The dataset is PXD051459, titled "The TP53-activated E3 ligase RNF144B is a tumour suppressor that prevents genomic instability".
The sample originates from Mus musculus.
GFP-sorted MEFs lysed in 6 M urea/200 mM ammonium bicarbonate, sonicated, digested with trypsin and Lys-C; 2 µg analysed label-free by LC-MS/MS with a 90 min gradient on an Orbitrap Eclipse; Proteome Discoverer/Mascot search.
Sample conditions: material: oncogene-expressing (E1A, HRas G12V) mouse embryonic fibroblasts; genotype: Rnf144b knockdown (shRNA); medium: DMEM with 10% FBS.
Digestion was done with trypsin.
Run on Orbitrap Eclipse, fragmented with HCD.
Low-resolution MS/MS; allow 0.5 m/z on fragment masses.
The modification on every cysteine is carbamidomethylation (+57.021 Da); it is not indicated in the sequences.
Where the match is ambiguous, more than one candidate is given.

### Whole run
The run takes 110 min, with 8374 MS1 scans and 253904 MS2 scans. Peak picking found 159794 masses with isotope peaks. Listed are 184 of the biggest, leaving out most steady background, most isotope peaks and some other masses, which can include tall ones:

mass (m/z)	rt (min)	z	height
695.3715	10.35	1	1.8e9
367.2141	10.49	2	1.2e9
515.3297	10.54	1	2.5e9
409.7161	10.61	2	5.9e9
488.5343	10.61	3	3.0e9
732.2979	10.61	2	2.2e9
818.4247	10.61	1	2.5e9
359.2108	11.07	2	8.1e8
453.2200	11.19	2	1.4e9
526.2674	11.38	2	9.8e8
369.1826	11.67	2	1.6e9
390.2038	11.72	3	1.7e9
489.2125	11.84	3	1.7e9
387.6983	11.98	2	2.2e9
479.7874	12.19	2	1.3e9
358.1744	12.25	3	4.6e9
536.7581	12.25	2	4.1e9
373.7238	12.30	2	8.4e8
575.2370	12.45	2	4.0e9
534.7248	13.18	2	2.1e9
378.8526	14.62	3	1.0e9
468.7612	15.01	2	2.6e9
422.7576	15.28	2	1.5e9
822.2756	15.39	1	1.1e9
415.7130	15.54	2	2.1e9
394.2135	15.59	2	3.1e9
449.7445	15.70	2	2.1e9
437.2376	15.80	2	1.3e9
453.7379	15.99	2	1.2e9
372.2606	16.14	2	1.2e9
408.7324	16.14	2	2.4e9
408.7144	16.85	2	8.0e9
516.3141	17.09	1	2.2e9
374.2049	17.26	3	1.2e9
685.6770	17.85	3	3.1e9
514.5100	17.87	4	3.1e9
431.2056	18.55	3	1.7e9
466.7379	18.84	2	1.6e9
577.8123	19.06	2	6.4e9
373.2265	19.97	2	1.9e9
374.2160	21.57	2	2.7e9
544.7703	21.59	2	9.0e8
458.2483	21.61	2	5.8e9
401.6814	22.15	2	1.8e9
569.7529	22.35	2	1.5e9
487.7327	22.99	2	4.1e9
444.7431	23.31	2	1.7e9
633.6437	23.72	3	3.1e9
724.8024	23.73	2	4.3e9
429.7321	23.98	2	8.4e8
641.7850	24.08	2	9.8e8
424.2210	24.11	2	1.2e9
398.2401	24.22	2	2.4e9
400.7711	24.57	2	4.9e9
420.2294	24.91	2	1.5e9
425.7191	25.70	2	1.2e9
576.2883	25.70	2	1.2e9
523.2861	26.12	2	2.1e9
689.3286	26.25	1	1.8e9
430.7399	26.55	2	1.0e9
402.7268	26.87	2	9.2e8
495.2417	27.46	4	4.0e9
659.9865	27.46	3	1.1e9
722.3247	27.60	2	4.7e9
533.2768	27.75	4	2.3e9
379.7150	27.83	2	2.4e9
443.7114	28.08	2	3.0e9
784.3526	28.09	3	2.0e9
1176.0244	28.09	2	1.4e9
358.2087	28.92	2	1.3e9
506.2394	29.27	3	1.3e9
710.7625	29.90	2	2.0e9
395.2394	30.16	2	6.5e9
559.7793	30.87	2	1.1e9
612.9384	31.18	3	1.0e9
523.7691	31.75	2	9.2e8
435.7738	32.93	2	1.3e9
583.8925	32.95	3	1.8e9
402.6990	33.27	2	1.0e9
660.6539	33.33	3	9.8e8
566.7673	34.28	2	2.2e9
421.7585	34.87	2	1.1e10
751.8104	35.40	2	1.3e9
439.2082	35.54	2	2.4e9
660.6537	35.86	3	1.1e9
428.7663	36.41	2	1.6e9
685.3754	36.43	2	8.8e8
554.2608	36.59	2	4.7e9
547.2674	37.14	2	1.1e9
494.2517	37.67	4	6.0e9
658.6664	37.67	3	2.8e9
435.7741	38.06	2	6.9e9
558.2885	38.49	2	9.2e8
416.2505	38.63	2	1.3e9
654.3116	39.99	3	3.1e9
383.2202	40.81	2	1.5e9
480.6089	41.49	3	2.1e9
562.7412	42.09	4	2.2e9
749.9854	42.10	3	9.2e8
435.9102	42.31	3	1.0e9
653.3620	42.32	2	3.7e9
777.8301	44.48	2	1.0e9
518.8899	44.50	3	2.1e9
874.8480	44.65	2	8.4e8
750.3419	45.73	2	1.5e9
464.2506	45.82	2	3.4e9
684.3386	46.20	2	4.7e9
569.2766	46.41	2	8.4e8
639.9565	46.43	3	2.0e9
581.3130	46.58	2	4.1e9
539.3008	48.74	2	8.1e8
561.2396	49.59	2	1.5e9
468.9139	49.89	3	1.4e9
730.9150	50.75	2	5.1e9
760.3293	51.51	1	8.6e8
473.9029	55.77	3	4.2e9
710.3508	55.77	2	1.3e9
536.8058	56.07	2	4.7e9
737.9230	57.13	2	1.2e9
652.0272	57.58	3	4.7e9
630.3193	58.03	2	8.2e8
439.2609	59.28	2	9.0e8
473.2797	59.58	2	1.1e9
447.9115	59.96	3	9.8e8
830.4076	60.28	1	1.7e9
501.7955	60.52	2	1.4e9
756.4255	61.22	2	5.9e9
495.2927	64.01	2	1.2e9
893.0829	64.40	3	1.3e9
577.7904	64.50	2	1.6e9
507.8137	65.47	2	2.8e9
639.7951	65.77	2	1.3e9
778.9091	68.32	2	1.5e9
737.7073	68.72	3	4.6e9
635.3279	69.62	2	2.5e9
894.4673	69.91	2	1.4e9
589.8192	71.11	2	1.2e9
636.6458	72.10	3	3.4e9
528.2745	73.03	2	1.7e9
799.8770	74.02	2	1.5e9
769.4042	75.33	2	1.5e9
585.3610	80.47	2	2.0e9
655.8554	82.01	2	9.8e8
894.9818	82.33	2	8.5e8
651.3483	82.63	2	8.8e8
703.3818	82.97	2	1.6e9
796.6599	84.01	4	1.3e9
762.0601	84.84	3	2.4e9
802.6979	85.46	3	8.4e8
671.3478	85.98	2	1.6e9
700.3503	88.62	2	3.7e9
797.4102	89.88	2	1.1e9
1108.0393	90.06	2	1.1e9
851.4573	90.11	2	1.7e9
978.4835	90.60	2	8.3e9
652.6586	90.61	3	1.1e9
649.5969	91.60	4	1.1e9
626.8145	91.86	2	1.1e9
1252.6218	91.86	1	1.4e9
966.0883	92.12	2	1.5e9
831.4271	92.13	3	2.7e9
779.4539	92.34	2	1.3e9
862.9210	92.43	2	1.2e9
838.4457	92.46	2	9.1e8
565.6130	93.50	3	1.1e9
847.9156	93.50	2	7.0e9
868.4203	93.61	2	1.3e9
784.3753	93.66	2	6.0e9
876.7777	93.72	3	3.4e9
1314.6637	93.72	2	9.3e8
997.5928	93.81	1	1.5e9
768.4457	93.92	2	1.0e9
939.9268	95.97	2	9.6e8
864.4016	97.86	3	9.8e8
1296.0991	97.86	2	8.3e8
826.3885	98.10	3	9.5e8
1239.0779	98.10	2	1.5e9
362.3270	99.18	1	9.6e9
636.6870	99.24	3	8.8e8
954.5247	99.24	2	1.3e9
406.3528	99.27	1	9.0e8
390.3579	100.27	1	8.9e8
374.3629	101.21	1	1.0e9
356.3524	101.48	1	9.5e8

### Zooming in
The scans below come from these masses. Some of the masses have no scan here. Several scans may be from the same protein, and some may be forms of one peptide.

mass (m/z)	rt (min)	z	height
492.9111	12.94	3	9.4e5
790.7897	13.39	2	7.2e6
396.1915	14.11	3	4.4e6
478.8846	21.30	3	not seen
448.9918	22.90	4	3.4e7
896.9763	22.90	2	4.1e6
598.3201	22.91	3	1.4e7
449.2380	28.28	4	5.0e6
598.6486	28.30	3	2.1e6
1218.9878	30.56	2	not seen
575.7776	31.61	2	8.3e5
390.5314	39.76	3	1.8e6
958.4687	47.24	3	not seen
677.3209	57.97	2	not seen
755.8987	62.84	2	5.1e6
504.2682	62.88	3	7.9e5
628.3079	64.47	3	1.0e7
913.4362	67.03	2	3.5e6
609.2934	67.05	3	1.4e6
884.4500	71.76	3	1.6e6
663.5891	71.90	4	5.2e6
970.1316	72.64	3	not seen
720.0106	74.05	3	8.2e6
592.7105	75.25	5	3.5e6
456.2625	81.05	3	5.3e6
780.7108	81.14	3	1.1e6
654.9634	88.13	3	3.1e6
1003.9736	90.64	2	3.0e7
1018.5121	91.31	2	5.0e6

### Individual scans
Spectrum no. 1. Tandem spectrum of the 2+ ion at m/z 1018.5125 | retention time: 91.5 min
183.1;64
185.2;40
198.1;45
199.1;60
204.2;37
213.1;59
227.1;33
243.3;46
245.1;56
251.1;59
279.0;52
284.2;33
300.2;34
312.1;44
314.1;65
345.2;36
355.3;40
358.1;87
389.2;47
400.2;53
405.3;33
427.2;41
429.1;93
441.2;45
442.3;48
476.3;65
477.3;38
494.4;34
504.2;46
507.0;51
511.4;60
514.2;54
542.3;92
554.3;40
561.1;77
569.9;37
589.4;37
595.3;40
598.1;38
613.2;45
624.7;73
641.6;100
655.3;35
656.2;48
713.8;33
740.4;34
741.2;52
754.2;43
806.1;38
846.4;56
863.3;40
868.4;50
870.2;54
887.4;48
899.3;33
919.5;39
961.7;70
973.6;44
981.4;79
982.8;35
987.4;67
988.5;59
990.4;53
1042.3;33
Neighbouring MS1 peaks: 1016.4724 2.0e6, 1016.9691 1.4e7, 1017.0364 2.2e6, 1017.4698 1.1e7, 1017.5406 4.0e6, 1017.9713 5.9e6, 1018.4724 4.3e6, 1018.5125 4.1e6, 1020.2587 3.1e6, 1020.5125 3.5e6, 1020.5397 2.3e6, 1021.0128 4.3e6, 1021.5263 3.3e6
Marked peaks:
mz,ion
429.1,b4
542.3,b5
358.1,b3
245.1,b2
846.4,y9
204.2,y2
227.1,b2-H2O
Shortlist:
  DEIALVLYGTDGTDNALAGK, 0.90

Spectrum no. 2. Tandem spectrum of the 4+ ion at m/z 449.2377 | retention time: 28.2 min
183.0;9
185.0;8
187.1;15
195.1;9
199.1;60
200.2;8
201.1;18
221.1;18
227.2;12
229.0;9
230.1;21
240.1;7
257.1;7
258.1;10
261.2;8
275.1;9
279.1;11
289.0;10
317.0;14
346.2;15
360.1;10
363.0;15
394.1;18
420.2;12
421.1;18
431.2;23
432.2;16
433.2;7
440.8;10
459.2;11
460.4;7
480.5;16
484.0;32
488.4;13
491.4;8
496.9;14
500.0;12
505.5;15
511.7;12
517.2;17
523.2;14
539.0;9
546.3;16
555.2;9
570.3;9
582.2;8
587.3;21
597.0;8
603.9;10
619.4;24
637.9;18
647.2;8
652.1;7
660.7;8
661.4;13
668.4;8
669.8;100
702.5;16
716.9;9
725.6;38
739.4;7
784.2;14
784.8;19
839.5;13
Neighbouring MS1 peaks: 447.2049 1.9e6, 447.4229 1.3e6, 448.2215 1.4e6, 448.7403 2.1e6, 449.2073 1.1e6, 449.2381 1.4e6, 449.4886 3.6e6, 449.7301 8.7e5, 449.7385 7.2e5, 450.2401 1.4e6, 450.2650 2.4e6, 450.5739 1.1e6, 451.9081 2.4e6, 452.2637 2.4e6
Marked peaks:
mz,ion
669.8,y11 2+
199.1,a2
619.4,y10 2+
587.3,y5
702.5,y6
346.2,y3
839.5,y7
420.2,y7 2+
227.2,b2
459.2,y4
275.1,y2
668.4,b11 2+
257.1,y2-H2O
Shortlist:
  LITQTFNHHN(deam)QLAQK, 0.90

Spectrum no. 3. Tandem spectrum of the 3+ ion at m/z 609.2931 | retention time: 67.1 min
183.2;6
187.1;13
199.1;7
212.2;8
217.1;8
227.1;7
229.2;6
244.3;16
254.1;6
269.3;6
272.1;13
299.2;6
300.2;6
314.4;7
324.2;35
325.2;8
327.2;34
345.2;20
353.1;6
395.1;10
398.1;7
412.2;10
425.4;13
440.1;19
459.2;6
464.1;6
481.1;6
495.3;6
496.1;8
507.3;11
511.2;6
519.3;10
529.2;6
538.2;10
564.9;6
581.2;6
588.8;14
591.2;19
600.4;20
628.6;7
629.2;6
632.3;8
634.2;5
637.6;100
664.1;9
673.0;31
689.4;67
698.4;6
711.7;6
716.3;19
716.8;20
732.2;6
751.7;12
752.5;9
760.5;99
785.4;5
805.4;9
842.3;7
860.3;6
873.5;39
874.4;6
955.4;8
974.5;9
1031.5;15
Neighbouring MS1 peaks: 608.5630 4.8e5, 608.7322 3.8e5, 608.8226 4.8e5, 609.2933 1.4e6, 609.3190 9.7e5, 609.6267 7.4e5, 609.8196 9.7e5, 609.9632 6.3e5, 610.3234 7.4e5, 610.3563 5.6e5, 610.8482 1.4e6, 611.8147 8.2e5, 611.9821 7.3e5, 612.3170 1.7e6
Marked peaks:
mz,ion
637.6,y10 2+
324.2,b3
673.0,y11 2+
716.8,y12 2+
588.8,y9 2+
751.7,y13 2+ or b8
395.1,b4
538.2,y8 2+
632.3,b7-H2O
459.2,y3
183.2,a2
Shortlist:
  (pyro)-QVLASAPTDNNLCHFR, 0.99

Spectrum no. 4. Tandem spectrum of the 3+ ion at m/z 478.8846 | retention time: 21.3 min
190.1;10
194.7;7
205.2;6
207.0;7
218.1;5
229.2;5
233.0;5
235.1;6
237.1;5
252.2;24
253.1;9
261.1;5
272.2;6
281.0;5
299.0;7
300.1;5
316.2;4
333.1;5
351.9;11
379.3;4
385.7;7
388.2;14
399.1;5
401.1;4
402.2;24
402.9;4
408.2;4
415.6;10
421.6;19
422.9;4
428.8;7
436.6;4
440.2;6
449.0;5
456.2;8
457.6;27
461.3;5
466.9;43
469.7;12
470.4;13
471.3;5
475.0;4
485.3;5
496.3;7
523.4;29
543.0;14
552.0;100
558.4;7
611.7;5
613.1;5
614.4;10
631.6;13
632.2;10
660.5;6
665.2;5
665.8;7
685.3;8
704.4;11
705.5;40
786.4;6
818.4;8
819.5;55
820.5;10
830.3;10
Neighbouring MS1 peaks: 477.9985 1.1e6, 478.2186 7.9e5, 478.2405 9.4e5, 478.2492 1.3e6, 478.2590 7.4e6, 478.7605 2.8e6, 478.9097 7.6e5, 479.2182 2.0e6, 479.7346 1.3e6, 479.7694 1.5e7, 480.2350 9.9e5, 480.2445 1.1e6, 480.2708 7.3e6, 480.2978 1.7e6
Marked peaks:
mz,ion
552.0,y11 2+
466.9,y9 2+ or b10 2+
523.4,y10 2+
457.6,b10-H2O 2+ or y9-H2O 2+
252.2,y4 2+ or b5 2+
402.2,y8 2+
421.6,y12 3+
388.2,y3
351.9,y7 2+
632.2,b6
614.4,y6-NH3 or b6-H2O
685.3,y7-NH3
660.5,y13 2+
333.1,b3
Shortlist:
  DGCGLETAAGN(deam)GRR, 0.90

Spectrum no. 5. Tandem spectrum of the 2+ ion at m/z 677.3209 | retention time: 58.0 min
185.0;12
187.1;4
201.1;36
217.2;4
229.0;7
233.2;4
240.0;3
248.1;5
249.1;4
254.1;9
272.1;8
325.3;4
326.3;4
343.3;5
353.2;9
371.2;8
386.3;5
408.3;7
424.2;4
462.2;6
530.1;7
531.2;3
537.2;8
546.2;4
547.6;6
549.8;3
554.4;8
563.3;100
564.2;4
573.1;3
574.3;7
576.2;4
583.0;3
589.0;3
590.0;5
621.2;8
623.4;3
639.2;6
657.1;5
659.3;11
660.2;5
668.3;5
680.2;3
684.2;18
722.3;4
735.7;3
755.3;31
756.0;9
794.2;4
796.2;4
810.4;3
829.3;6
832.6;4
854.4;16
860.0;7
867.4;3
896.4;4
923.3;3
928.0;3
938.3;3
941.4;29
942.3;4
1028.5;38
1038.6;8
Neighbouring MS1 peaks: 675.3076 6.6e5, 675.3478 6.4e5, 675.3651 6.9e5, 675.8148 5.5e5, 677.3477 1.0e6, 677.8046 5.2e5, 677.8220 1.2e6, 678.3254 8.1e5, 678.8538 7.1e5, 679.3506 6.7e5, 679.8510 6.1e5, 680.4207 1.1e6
Marked peaks:
mz,ion
563.3,y10 2+
1028.5,y9
201.1,a2
755.3,y6
941.4,y8
684.2,y5
854.4,y7
554.4,y10-H2O 2+
537.2,y4
229.0,b2
408.3,y3
248.1,y2
942.3,y8 M+1
326.3,b3
Shortlist:
  DIPSSVAFECTK, 0.99

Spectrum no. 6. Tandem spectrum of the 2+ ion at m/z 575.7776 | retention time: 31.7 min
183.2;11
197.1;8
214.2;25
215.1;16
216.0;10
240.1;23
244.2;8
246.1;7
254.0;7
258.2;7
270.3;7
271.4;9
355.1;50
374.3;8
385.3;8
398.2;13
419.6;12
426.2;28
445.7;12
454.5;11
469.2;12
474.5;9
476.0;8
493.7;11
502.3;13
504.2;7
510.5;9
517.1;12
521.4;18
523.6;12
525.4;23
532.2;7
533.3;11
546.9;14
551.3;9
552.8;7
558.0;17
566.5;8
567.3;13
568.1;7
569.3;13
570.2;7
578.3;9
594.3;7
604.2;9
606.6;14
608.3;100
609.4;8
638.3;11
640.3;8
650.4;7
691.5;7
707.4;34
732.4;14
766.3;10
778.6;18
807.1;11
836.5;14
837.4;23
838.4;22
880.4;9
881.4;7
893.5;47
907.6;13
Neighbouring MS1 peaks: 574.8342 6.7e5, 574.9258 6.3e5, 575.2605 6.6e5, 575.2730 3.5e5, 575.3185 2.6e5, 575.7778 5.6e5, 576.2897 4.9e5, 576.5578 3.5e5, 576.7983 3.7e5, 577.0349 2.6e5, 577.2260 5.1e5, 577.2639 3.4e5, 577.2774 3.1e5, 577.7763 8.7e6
Marked peaks:
mz,ion
608.3,y5
355.1,b3-H2O
893.5,y8
707.4,y6
426.2,b4-H2O
240.1,b2-H2O
521.4,y4
778.6,y7
374.3,y3
609.4,y5 M+1
258.2,b2
246.1,y2
504.2,y4-NH3
Shortlist:
  EQDAVSFQAR, 0.99

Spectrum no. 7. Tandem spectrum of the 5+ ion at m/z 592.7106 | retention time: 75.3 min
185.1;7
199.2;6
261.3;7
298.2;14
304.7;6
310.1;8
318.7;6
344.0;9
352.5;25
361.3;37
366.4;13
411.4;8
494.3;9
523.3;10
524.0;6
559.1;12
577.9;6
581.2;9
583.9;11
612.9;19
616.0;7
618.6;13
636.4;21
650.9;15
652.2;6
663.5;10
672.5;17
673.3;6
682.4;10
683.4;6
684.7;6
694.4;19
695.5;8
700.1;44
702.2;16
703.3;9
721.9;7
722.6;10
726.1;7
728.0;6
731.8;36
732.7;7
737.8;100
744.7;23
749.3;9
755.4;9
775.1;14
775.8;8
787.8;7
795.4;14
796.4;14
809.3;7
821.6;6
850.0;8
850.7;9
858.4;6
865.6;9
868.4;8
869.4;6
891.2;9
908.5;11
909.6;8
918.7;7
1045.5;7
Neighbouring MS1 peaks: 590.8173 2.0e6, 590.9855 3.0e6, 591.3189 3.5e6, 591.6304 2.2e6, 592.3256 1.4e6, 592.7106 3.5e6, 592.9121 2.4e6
Marked peaks:
mz,ion
737.8,y20 3+
700.1,y19 3+
744.7,b14 2+
636.4,b6
612.9,y17 3+
672.5,y12 2+
795.4,y7
559.1,y10 2+
908.5,y8
523.3,y9 2+
682.4,y6
865.6,b16 2+
749.3,b7
494.3,y4
581.2,y5
909.6,y8 M+1
850.0,y16 2+
310.1,y2
918.7,y17 2+
1045.5,y9
821.6,y15 2+
199.2,y3 2+
318.7,b6 2+
Shortlist:
  GPDHQTILFNHGAVQNIAHLLTSPSYK via the M+1 peak, 0.98

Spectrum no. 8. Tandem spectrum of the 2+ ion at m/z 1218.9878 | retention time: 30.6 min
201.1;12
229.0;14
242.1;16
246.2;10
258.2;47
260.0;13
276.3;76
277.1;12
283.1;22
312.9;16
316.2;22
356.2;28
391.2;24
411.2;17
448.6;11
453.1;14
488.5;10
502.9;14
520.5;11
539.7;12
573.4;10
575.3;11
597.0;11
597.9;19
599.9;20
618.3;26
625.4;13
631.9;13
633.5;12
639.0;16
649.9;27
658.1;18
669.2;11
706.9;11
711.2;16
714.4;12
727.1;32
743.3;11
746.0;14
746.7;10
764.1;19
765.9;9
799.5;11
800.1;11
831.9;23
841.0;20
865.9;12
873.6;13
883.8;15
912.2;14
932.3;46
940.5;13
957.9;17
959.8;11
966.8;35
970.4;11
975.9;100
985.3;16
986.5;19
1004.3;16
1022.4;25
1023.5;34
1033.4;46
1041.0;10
Marked peaks:
mz,ion
975.9,y17 2+
276.3,y2
932.3,y16 2+
727.1,y12 2+
356.2,b4-NH3
1022.4,y8
391.2,y3
242.1,b3-H2O
985.3,b10
711.2,b8-H2O
260.0,b3
575.3,b6
Shortlist:
  N(deam)GSLDSPGKQDAEDEEDEEDEK, 0.90

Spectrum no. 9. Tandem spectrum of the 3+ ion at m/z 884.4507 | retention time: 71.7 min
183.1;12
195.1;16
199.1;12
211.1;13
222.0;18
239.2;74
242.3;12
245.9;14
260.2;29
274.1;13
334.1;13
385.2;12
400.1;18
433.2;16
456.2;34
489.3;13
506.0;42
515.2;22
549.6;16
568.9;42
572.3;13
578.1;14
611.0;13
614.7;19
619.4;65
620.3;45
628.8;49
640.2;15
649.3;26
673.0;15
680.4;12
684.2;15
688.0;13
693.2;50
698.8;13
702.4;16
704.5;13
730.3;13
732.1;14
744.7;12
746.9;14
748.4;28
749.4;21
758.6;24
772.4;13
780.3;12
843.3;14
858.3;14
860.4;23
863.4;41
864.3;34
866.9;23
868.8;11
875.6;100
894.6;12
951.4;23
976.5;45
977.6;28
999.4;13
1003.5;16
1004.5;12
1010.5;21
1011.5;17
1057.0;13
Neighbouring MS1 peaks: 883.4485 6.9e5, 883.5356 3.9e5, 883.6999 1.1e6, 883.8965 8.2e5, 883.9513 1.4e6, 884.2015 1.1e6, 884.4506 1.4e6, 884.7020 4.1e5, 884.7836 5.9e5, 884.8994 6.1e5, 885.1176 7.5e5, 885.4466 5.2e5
Marked peaks:
mz,ion
239.2,b2
619.4,b12-H2O 2+
693.2,b13-H2O 2+
628.8,b12 2+
976.5,y8
506.0,b9 2+ or b14 3+
568.9,y9 2+ or b11-H2O 2+
863.4,y7
456.2,b8 2+
260.2,y2
977.6,y8 M+1
748.4,y6
758.6,b14 2+
1010.5,b9
578.1,b11 2+
211.1,a2
698.8,y11 2+
572.3,b5
Shortlist:
  THPVHPELVSGTFLCLDCQTVIK, 0.98

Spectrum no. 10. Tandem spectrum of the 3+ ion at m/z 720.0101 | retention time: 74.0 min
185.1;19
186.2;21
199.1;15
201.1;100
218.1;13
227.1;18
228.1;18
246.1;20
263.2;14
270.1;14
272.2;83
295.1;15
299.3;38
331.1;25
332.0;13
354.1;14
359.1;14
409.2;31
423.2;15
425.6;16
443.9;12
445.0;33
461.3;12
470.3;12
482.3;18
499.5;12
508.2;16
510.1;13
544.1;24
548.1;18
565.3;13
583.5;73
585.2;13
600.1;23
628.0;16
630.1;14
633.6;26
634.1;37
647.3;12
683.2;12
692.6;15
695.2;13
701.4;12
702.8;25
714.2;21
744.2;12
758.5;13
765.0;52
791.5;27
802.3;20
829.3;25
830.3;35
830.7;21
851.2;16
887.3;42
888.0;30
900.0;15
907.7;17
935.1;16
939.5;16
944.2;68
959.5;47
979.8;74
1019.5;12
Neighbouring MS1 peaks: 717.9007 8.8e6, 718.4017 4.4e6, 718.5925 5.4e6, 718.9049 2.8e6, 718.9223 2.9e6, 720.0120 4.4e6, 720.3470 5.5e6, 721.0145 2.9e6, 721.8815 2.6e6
Marked peaks:
mz,ion
201.1,b2
272.2,b3
979.8,y16 2+
583.5,y9 2+
944.2,y15 2+
765.0,y12 2+
887.3,y14 2+
634.1,y10 2+
830.3,y13 2+
714.2,parent-H2O 3+
802.3,y6
482.3,b5-NH3
939.5,y7
423.2,y3
683.2,y11 2+ or y5-H2O
470.3,y7 2+
701.4,y5
Shortlist:
  SLALNMYVTPEHTYDFEK, 0.99

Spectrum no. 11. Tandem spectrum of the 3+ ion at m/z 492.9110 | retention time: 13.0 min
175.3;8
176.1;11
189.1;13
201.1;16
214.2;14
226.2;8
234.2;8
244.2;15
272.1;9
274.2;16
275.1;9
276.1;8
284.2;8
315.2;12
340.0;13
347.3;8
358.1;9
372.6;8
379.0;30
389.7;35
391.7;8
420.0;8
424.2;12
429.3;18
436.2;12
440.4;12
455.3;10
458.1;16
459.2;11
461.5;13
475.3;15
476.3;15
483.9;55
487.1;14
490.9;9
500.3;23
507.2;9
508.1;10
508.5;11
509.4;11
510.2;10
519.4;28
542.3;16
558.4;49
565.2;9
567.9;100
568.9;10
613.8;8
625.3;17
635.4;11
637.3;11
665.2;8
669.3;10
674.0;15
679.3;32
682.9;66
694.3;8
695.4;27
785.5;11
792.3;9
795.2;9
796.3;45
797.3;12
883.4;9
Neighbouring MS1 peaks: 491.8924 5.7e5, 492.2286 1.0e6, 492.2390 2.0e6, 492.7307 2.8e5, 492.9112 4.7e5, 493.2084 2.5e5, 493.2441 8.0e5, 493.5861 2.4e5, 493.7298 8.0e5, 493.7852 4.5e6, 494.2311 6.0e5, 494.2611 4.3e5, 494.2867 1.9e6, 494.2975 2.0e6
Marked peaks:
mz,ion
567.9,y11 2+
379.0,y11 3+
519.4,y10 2+
500.3,y4
625.3,b8
274.2,y2
214.2,b3
487.1,parent-H2O 3+
315.2,a4
637.3,y5
455.3,y8 2+
490.9,y9 2+
175.3,y1
Shortlist:
  AAAEPGAGSQHPEVR, 0.99

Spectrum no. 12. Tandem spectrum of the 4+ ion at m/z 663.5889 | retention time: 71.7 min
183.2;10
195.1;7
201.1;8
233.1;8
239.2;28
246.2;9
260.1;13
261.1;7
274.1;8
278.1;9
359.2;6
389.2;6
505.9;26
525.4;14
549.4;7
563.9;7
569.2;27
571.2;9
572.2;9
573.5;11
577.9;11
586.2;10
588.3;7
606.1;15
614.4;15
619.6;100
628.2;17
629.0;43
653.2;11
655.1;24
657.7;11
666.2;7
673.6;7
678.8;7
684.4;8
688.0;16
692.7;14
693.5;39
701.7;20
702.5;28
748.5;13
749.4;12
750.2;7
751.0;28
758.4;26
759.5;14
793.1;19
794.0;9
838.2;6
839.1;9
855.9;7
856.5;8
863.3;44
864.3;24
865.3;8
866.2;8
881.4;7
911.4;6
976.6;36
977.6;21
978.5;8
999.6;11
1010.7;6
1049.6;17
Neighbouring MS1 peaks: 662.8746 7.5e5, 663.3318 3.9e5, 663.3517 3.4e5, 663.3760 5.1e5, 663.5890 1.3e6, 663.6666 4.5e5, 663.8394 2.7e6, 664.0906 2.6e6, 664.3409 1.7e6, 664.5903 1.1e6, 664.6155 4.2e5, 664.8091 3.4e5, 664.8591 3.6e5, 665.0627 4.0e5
Same neutral mass as scan 9, at another charge and at about the same time. The peaks in common include that scan's b5, b9, b11 2+, b14 2+, y2, y6, y7 and y8.
Marked peaks:
mz,ion
619.6,b12-H2O 2+
863.3,y7
976.6,y8
239.2,b2
758.4,b14 2+
864.3,y7 M+1
977.6,y8 M+1
748.5,y6
260.1,y2
577.9,b11 2+
572.2,b5
549.4,b10 2+
588.3,y5
359.2,y3
1010.7,b9
911.4,b8
Shortlist:
  THPVHPELVSGTFLCLDCQTVIK, 0.99

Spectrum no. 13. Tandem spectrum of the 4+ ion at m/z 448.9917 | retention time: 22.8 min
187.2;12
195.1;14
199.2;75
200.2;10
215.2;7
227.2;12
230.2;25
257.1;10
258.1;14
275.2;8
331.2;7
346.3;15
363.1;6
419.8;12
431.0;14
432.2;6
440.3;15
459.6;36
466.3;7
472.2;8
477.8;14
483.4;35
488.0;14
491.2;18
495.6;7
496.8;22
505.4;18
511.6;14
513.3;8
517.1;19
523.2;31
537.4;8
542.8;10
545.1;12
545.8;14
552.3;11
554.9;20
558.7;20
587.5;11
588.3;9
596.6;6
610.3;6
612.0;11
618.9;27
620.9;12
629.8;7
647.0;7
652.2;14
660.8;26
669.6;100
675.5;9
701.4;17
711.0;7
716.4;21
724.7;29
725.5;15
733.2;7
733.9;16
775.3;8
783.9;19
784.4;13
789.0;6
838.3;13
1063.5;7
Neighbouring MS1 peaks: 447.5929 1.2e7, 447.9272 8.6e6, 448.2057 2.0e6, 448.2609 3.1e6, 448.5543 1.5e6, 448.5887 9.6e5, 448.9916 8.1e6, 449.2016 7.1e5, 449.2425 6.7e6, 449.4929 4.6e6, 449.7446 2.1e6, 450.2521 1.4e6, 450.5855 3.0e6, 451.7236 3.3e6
Compared with scan 2, this peptide measures about 0.98 Da lighter. The peaks in common include that scan's b2, y2, y3, y4, y5, y7 2+ and y11 2+.
Marked peaks:
mz,ion
669.6,y11 2+
199.2,a2
459.6,y4
483.4,b12 3+
523.2,y13 3+
724.7,b12 2+ or y12-H2O 2+
618.9,y10 2+
783.9,y13 2+
701.4,y6
346.3,y3
258.1,y2-NH3
838.3,y7
227.2,b2
419.8,y7 2+
587.5,y5
275.2,y2
Shortlist:
  LITQTFNHHNQLAQK, 0.99

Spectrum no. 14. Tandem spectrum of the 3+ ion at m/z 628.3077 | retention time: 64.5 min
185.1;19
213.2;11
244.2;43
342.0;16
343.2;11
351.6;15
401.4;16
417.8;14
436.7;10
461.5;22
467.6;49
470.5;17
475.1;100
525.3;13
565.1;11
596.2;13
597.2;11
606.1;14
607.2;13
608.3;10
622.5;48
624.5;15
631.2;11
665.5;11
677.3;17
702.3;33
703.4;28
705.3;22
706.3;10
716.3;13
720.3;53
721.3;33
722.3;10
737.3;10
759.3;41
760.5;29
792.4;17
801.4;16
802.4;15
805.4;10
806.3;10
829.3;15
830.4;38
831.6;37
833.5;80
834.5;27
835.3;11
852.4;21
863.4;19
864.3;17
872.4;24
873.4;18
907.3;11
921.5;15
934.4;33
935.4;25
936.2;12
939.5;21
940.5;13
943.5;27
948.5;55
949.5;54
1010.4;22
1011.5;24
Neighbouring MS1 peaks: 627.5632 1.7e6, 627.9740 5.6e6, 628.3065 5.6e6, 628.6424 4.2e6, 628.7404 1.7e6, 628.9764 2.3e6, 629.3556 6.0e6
Marked peaks:
mz,ion
475.1,y4 or y8 2+
948.5,y8
792.4,y14 2+
417.8,b8 2+
525.3,y9 2+ or b10 2+
631.2,b12 2+
Shortlist:
  ADLAAQYTTIGRM(ox)DQGR, 0.90

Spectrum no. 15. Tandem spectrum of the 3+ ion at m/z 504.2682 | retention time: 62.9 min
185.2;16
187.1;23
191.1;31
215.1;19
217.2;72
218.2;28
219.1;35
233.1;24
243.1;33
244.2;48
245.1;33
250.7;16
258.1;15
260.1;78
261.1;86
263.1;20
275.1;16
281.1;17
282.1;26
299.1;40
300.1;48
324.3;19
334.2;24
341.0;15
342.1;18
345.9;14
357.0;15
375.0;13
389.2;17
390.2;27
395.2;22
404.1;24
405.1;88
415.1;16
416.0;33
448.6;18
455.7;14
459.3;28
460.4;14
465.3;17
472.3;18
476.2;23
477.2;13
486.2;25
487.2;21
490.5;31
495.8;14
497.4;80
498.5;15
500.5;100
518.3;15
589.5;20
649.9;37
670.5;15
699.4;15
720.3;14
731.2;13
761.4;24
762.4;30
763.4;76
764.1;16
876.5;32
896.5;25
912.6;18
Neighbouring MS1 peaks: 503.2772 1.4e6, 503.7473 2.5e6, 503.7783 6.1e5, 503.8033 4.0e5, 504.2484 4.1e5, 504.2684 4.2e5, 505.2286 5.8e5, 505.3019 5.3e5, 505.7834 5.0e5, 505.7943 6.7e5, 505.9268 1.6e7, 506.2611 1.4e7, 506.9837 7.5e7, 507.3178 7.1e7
Marked peaks:
mz,ion
500.5,y4
497.4,y9 2+
219.1,b2
191.1,a2
896.5,y8
334.2,b3
589.5,y11 2+
912.6,b9
275.1,y2
670.5,y6
357.0,b7 2+
518.3,b5
720.3,y13 2+
Shortlist:
  AFDLAPPEAVPQQK, 0.99

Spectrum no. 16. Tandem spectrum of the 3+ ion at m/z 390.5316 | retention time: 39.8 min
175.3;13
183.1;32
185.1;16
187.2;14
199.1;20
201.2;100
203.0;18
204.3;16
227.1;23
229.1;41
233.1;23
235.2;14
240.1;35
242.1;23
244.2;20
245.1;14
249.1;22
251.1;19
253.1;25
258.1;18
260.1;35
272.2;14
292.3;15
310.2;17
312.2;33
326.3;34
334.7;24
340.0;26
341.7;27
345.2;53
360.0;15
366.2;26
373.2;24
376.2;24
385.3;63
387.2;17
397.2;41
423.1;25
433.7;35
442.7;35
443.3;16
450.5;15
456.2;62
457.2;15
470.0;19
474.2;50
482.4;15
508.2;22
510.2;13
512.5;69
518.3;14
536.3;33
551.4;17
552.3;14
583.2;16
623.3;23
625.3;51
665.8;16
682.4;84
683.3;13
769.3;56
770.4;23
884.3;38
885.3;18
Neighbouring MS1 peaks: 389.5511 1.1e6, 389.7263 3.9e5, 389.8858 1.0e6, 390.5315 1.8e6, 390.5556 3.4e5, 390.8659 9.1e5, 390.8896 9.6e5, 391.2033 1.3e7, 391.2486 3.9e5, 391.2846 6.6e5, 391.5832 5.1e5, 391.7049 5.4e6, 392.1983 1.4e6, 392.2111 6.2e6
Marked peaks:
mz,ion
682.4,y6
512.5,b10 2+
385.3,y7 2+
769.3,y7
625.3,y5
397.2,y3
884.3,y8
442.7,y8 2+
260.1,y2
341.7,y6 2+
242.1,y2-H2O
770.4,y7 M+1
199.1,y3 2+
258.1,a3
885.3,y8 M+1
387.2,b8 2+
683.3,y6 M+1
Shortlist:
  GDLDSGLDHLK, 0.99

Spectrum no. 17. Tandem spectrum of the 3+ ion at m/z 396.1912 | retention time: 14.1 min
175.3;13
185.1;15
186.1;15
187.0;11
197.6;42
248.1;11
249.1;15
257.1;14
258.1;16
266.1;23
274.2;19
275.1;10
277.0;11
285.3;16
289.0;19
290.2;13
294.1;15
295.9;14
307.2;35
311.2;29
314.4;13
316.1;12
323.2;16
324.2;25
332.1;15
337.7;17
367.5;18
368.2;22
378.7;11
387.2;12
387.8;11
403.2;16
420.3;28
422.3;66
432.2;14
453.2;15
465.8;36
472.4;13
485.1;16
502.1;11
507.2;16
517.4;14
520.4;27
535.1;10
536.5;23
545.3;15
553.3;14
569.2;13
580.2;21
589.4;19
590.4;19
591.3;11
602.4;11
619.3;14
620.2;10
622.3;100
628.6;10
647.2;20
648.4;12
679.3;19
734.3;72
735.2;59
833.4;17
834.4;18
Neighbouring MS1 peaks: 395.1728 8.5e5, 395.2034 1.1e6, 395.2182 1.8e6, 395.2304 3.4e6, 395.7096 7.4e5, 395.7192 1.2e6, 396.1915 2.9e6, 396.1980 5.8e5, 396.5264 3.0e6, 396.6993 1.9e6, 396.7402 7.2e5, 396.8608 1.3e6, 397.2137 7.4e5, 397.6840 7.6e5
Marked peaks:
mz,ion
734.3,y6 or b8
465.8,y8 2+
324.2,y5 2+
647.2,y5
590.4,y4
833.4,y7
453.2,y3 or b5
257.1,b3
290.2,y2
Shortlist:
  AANPVSGHYDR, 0.99

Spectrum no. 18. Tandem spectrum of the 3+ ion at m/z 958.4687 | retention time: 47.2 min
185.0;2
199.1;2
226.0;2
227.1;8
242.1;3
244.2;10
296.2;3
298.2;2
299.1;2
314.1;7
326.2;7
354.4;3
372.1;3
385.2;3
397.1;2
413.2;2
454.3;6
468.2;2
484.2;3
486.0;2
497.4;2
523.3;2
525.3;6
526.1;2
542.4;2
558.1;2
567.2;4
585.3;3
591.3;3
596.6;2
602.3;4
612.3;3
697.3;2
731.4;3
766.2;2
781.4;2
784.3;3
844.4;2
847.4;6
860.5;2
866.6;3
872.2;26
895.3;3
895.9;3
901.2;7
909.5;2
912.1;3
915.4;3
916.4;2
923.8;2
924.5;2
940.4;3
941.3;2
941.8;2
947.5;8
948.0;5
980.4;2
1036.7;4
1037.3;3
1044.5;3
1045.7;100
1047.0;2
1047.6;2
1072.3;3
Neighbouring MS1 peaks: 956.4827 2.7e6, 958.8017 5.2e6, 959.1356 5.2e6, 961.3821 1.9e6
Marked peaks:
mz,ion
1045.7,y19 2+
872.2,y24 3+
244.2,y2
227.1,y2-NH3
947.5,y17 2+
602.3,y5
1044.5,y9
731.4,y6
912.1,y16 2+
484.2,y4-NH3
784.3,b8
Shortlist:
  ATSPEVQAPVAEGQQAQHEALETEQPK, 0.99

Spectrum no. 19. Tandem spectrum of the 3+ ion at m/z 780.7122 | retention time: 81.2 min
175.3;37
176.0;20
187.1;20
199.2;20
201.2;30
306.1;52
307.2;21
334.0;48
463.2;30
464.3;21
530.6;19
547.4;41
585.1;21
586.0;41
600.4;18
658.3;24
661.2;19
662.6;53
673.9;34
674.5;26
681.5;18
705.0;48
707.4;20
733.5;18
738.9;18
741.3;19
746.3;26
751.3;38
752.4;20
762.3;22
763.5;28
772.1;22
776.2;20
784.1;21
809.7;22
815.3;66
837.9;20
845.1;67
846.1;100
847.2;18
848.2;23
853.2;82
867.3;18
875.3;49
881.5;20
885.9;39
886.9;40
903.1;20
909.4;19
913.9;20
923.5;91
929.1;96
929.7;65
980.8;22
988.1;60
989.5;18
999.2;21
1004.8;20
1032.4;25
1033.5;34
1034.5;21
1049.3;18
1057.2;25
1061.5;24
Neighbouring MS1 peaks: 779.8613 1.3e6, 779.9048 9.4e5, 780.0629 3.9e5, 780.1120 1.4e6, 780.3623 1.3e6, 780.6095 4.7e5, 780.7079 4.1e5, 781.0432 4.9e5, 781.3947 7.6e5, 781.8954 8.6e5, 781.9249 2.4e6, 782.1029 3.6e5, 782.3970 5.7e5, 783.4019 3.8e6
Marked peaks:
mz,ion
586.0,y11 2+
175.3,y1
999.2,b19 2+
913.9,b17 2+
909.4,y9-H2O
741.3,y7
Shortlist:
  DYPGTM(ox)AGRFGSRDALDLGAPR via the M+1 peak, 0.95

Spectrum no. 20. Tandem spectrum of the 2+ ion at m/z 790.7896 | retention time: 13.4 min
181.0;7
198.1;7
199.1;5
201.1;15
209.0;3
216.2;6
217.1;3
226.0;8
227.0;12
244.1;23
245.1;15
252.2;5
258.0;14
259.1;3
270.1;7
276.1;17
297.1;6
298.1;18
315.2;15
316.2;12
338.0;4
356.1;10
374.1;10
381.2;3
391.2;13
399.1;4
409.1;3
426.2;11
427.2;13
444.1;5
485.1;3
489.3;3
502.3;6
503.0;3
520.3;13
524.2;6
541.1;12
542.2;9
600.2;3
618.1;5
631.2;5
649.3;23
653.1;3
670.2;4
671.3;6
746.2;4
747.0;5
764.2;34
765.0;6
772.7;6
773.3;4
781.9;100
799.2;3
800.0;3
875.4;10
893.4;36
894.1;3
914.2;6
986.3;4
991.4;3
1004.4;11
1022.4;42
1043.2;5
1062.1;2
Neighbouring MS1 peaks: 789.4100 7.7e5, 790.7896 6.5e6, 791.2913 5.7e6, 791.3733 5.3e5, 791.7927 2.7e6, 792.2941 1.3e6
Compared with scan 8, this peptide measures about 856.40 Da lighter. Recurring here: scan 8's y2, y3 and y8.
Marked peaks:
mz,ion
781.9,parent-H2O 2+
1022.4,y8
893.4,y7
764.2,y6
649.3,y5
244.1,b2
298.1,b3-NH3
276.1,y2
315.2,b3
427.2,b4-NH3
520.3,y4
391.2,y3
227.0,b2-NH3
541.1,b5-H2O
426.2,b4-H2O
1004.4,y8-H2O
875.4,y7-H2O
226.0,b2-H2O
671.3,b6-NH3
297.1,b3-H2O
502.3,y4-H2O
216.2,a2
444.1,b4
631.2,y5-H2O
670.2,b6-H2O
Shortlist:
  QDAEDEEDEEDEK, 0.99

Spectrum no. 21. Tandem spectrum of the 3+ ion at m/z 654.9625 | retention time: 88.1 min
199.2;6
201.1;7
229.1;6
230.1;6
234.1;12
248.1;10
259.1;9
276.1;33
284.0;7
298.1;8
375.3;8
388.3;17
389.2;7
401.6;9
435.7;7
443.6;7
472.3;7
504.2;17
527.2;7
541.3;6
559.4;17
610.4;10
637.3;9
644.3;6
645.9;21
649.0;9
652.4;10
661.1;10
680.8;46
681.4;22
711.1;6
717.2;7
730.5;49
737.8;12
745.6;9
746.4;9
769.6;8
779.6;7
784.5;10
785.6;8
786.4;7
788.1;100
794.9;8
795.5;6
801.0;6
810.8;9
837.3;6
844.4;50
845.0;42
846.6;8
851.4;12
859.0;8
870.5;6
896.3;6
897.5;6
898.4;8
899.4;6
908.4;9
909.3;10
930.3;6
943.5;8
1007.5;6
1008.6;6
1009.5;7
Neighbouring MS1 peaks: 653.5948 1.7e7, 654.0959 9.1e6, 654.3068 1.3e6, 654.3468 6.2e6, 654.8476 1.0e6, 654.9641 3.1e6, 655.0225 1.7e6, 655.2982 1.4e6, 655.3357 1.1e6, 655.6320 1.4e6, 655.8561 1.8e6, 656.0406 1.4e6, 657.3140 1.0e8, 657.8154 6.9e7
Marked peaks:
mz,ion
788.1,y13 2+
844.4,y14 2+
730.5,y12 2+
680.8,y11 2+
276.1,b2
504.2,b4
559.4,y9 2+
388.3,y3
652.4,y10 2+
248.1,a2
784.5,y7-H2O
745.6,y6
649.0,parent-H2O 3+
846.6,b7
Shortlist:
  DCIDVGWWEGELN(deam)GRR, 0.90

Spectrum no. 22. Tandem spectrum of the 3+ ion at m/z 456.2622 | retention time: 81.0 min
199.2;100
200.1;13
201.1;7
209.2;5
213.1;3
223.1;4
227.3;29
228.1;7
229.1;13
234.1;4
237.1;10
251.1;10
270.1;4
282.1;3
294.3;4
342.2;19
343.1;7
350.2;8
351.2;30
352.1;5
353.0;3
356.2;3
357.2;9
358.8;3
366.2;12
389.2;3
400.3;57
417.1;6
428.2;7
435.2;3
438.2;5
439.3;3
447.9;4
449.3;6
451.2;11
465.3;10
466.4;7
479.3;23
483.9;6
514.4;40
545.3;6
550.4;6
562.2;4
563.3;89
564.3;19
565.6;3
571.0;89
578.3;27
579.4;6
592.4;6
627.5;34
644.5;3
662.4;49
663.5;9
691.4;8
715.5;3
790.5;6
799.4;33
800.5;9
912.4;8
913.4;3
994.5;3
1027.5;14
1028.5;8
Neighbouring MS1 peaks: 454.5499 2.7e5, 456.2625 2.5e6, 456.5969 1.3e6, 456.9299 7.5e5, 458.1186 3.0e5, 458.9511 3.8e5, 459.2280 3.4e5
Marked peaks:
mz,ion
199.2,a2
571.0,y10 2+
563.3,y5
400.3,y7 2+
662.4,y6
514.4,y9 2+
627.5,y11 2+
799.4,y7
351.2,y3
227.3,b2
564.3,y5 M+1
1027.5,y9
451.2,b8 2+
800.5,y7 M+1
663.5,y6 M+1
1028.5,y9 M+1
912.4,y8
550.4,b5-H2O
545.3,y5-H2O
352.1,y3 M+1
209.2,b2-H2O
294.3,y2
913.4,y8 M+1
Shortlist:
  LLIDIHVPDGFK, 0.99

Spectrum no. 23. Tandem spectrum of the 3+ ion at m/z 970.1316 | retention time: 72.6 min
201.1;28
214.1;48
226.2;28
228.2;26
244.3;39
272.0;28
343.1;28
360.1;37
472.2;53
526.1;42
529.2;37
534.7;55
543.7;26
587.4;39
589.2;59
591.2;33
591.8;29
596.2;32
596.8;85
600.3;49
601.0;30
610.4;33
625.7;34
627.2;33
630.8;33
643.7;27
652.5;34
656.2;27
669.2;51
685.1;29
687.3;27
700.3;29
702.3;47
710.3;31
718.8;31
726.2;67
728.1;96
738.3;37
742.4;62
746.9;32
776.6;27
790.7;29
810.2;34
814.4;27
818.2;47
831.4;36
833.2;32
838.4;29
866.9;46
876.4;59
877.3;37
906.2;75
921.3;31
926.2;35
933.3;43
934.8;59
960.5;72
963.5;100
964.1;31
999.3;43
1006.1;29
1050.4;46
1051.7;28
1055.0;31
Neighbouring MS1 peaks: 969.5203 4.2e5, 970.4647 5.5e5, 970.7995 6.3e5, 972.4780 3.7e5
Marked peaks:
mz,ion
963.5,y10
589.2,y6
876.4,y9
600.3,b7
702.3,y7
529.2,b6
360.1,y3
877.3,y9 M+1
831.4,b10
964.1,parent-H2O 3+
343.1,y3-NH3
687.3,b8
543.7,b13 2+
228.2,a3
Shortlist:
  PGTMAAASSGPASLSSVASSPMSSSLGTAGQR, 0.90

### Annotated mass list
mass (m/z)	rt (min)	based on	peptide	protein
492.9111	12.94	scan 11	AAAEPGAGSQHPEVR	Mcm6
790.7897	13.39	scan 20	QDAEDEEDEEDEK	Nudc
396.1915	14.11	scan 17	AANPVSGHYDR	Mcm6
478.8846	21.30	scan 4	DGCGLETAAGN(deam)GRR	Vbp1
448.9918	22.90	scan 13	LITQTFNHHNQLAQK	Nudc
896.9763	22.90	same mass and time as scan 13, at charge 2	LITQTFNHHNQLAQK	Nudc
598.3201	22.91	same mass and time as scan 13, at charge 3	LITQTFNHHNQLAQK	Nudc
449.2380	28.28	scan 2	LITQTFNHHN(deam)QLAQK	Nudc
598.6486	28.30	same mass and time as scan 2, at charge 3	LITQTFNHHN(deam)QLAQK	Nudc
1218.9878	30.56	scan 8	N(deam)GSLDSPGKQDAEDEEDEEDEK	Nudc
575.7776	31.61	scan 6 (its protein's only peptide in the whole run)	EQDAVSFQAR	Ccdc91 (rests on one peptide)
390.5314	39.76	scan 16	GDLDSGLDHLK	Xrcc5
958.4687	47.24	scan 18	ATSPEVQAPVAEGQQAQHEALETEQPK	Nrk
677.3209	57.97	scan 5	DIPSSVAFECTK	Nrk
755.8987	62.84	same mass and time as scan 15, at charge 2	AFDLAPPEAVPQQK	Pgm2
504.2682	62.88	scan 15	AFDLAPPEAVPQQK	Pgm2
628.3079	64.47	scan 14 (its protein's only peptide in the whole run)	ADLAAQYTTIGRM(ox)DQGR	Sgsh (rests on one peptide)
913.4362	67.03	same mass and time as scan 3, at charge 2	(pyro)-QVLASAPTDNNLCHFR	Pycr3
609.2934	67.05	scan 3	(pyro)-QVLASAPTDNNLCHFR	Pycr3
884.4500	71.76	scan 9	THPVHPELVSGTFLCLDCQTVIK	Mcm6
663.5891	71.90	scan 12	THPVHPELVSGTFLCLDCQTVIK	Mcm6
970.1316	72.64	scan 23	PGTMAAASSGPASLSSVASSPMSSSLGTAGQR	Sh3kbp1
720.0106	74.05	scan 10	SLALNMYVTPEHTYDFEK	Rrm1
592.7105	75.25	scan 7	GPDHQTILFNHGAVQNIAHLLTSPSYK via the M+1 peak	Armc8
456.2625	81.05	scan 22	LLIDIHVPDGFK	Nrk
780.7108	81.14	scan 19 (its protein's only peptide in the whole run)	DYPGTM(ox)AGRFGSRDALDLGAPR via the M+1 peak	Celsr3 (rests on one peptide)
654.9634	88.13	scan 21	DCIDVGWWEGELN(deam)GRR	Sh3kbp1
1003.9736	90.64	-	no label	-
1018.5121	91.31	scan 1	DEIALVLYGTDGTDNALAGK	Xrcc5

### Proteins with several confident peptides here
- Scans 1 and 16: 2 peptides of X-ray repair cross-complementing protein 5 (Xrcc5, P27641). These scans cover residues 52-71 and 179-189 of its 732 residues.
- Scans 2, 8, 13 and 20: 3 peptides of Nuclear migration protein nudC (Nudc, O35685). These scans cover residues 54-68 and 134-155 of its 332 residues.
- Scans 5, 18 and 22: 3 peptides of Nik-related protein kinase (Nrk, Q9R0G8). These scans cover residues 476-502, 860-871 and 1372-1383 of its 1455 residues.
- Scans 9, 11, 12 and 17: 3 peptides of DNA replication licensing factor MCM6 (Mcm6, P97311). These scans cover residues 5-19, 144-166 and 502-512 of its 821 residues.
- Scans 21 and 23: 2 peptides of SH3 domain-containing kinase-binding protein 1 (Sh3kbp1, Q8R550). These scans cover residues 344-359 and 597-628 of its 709 residues.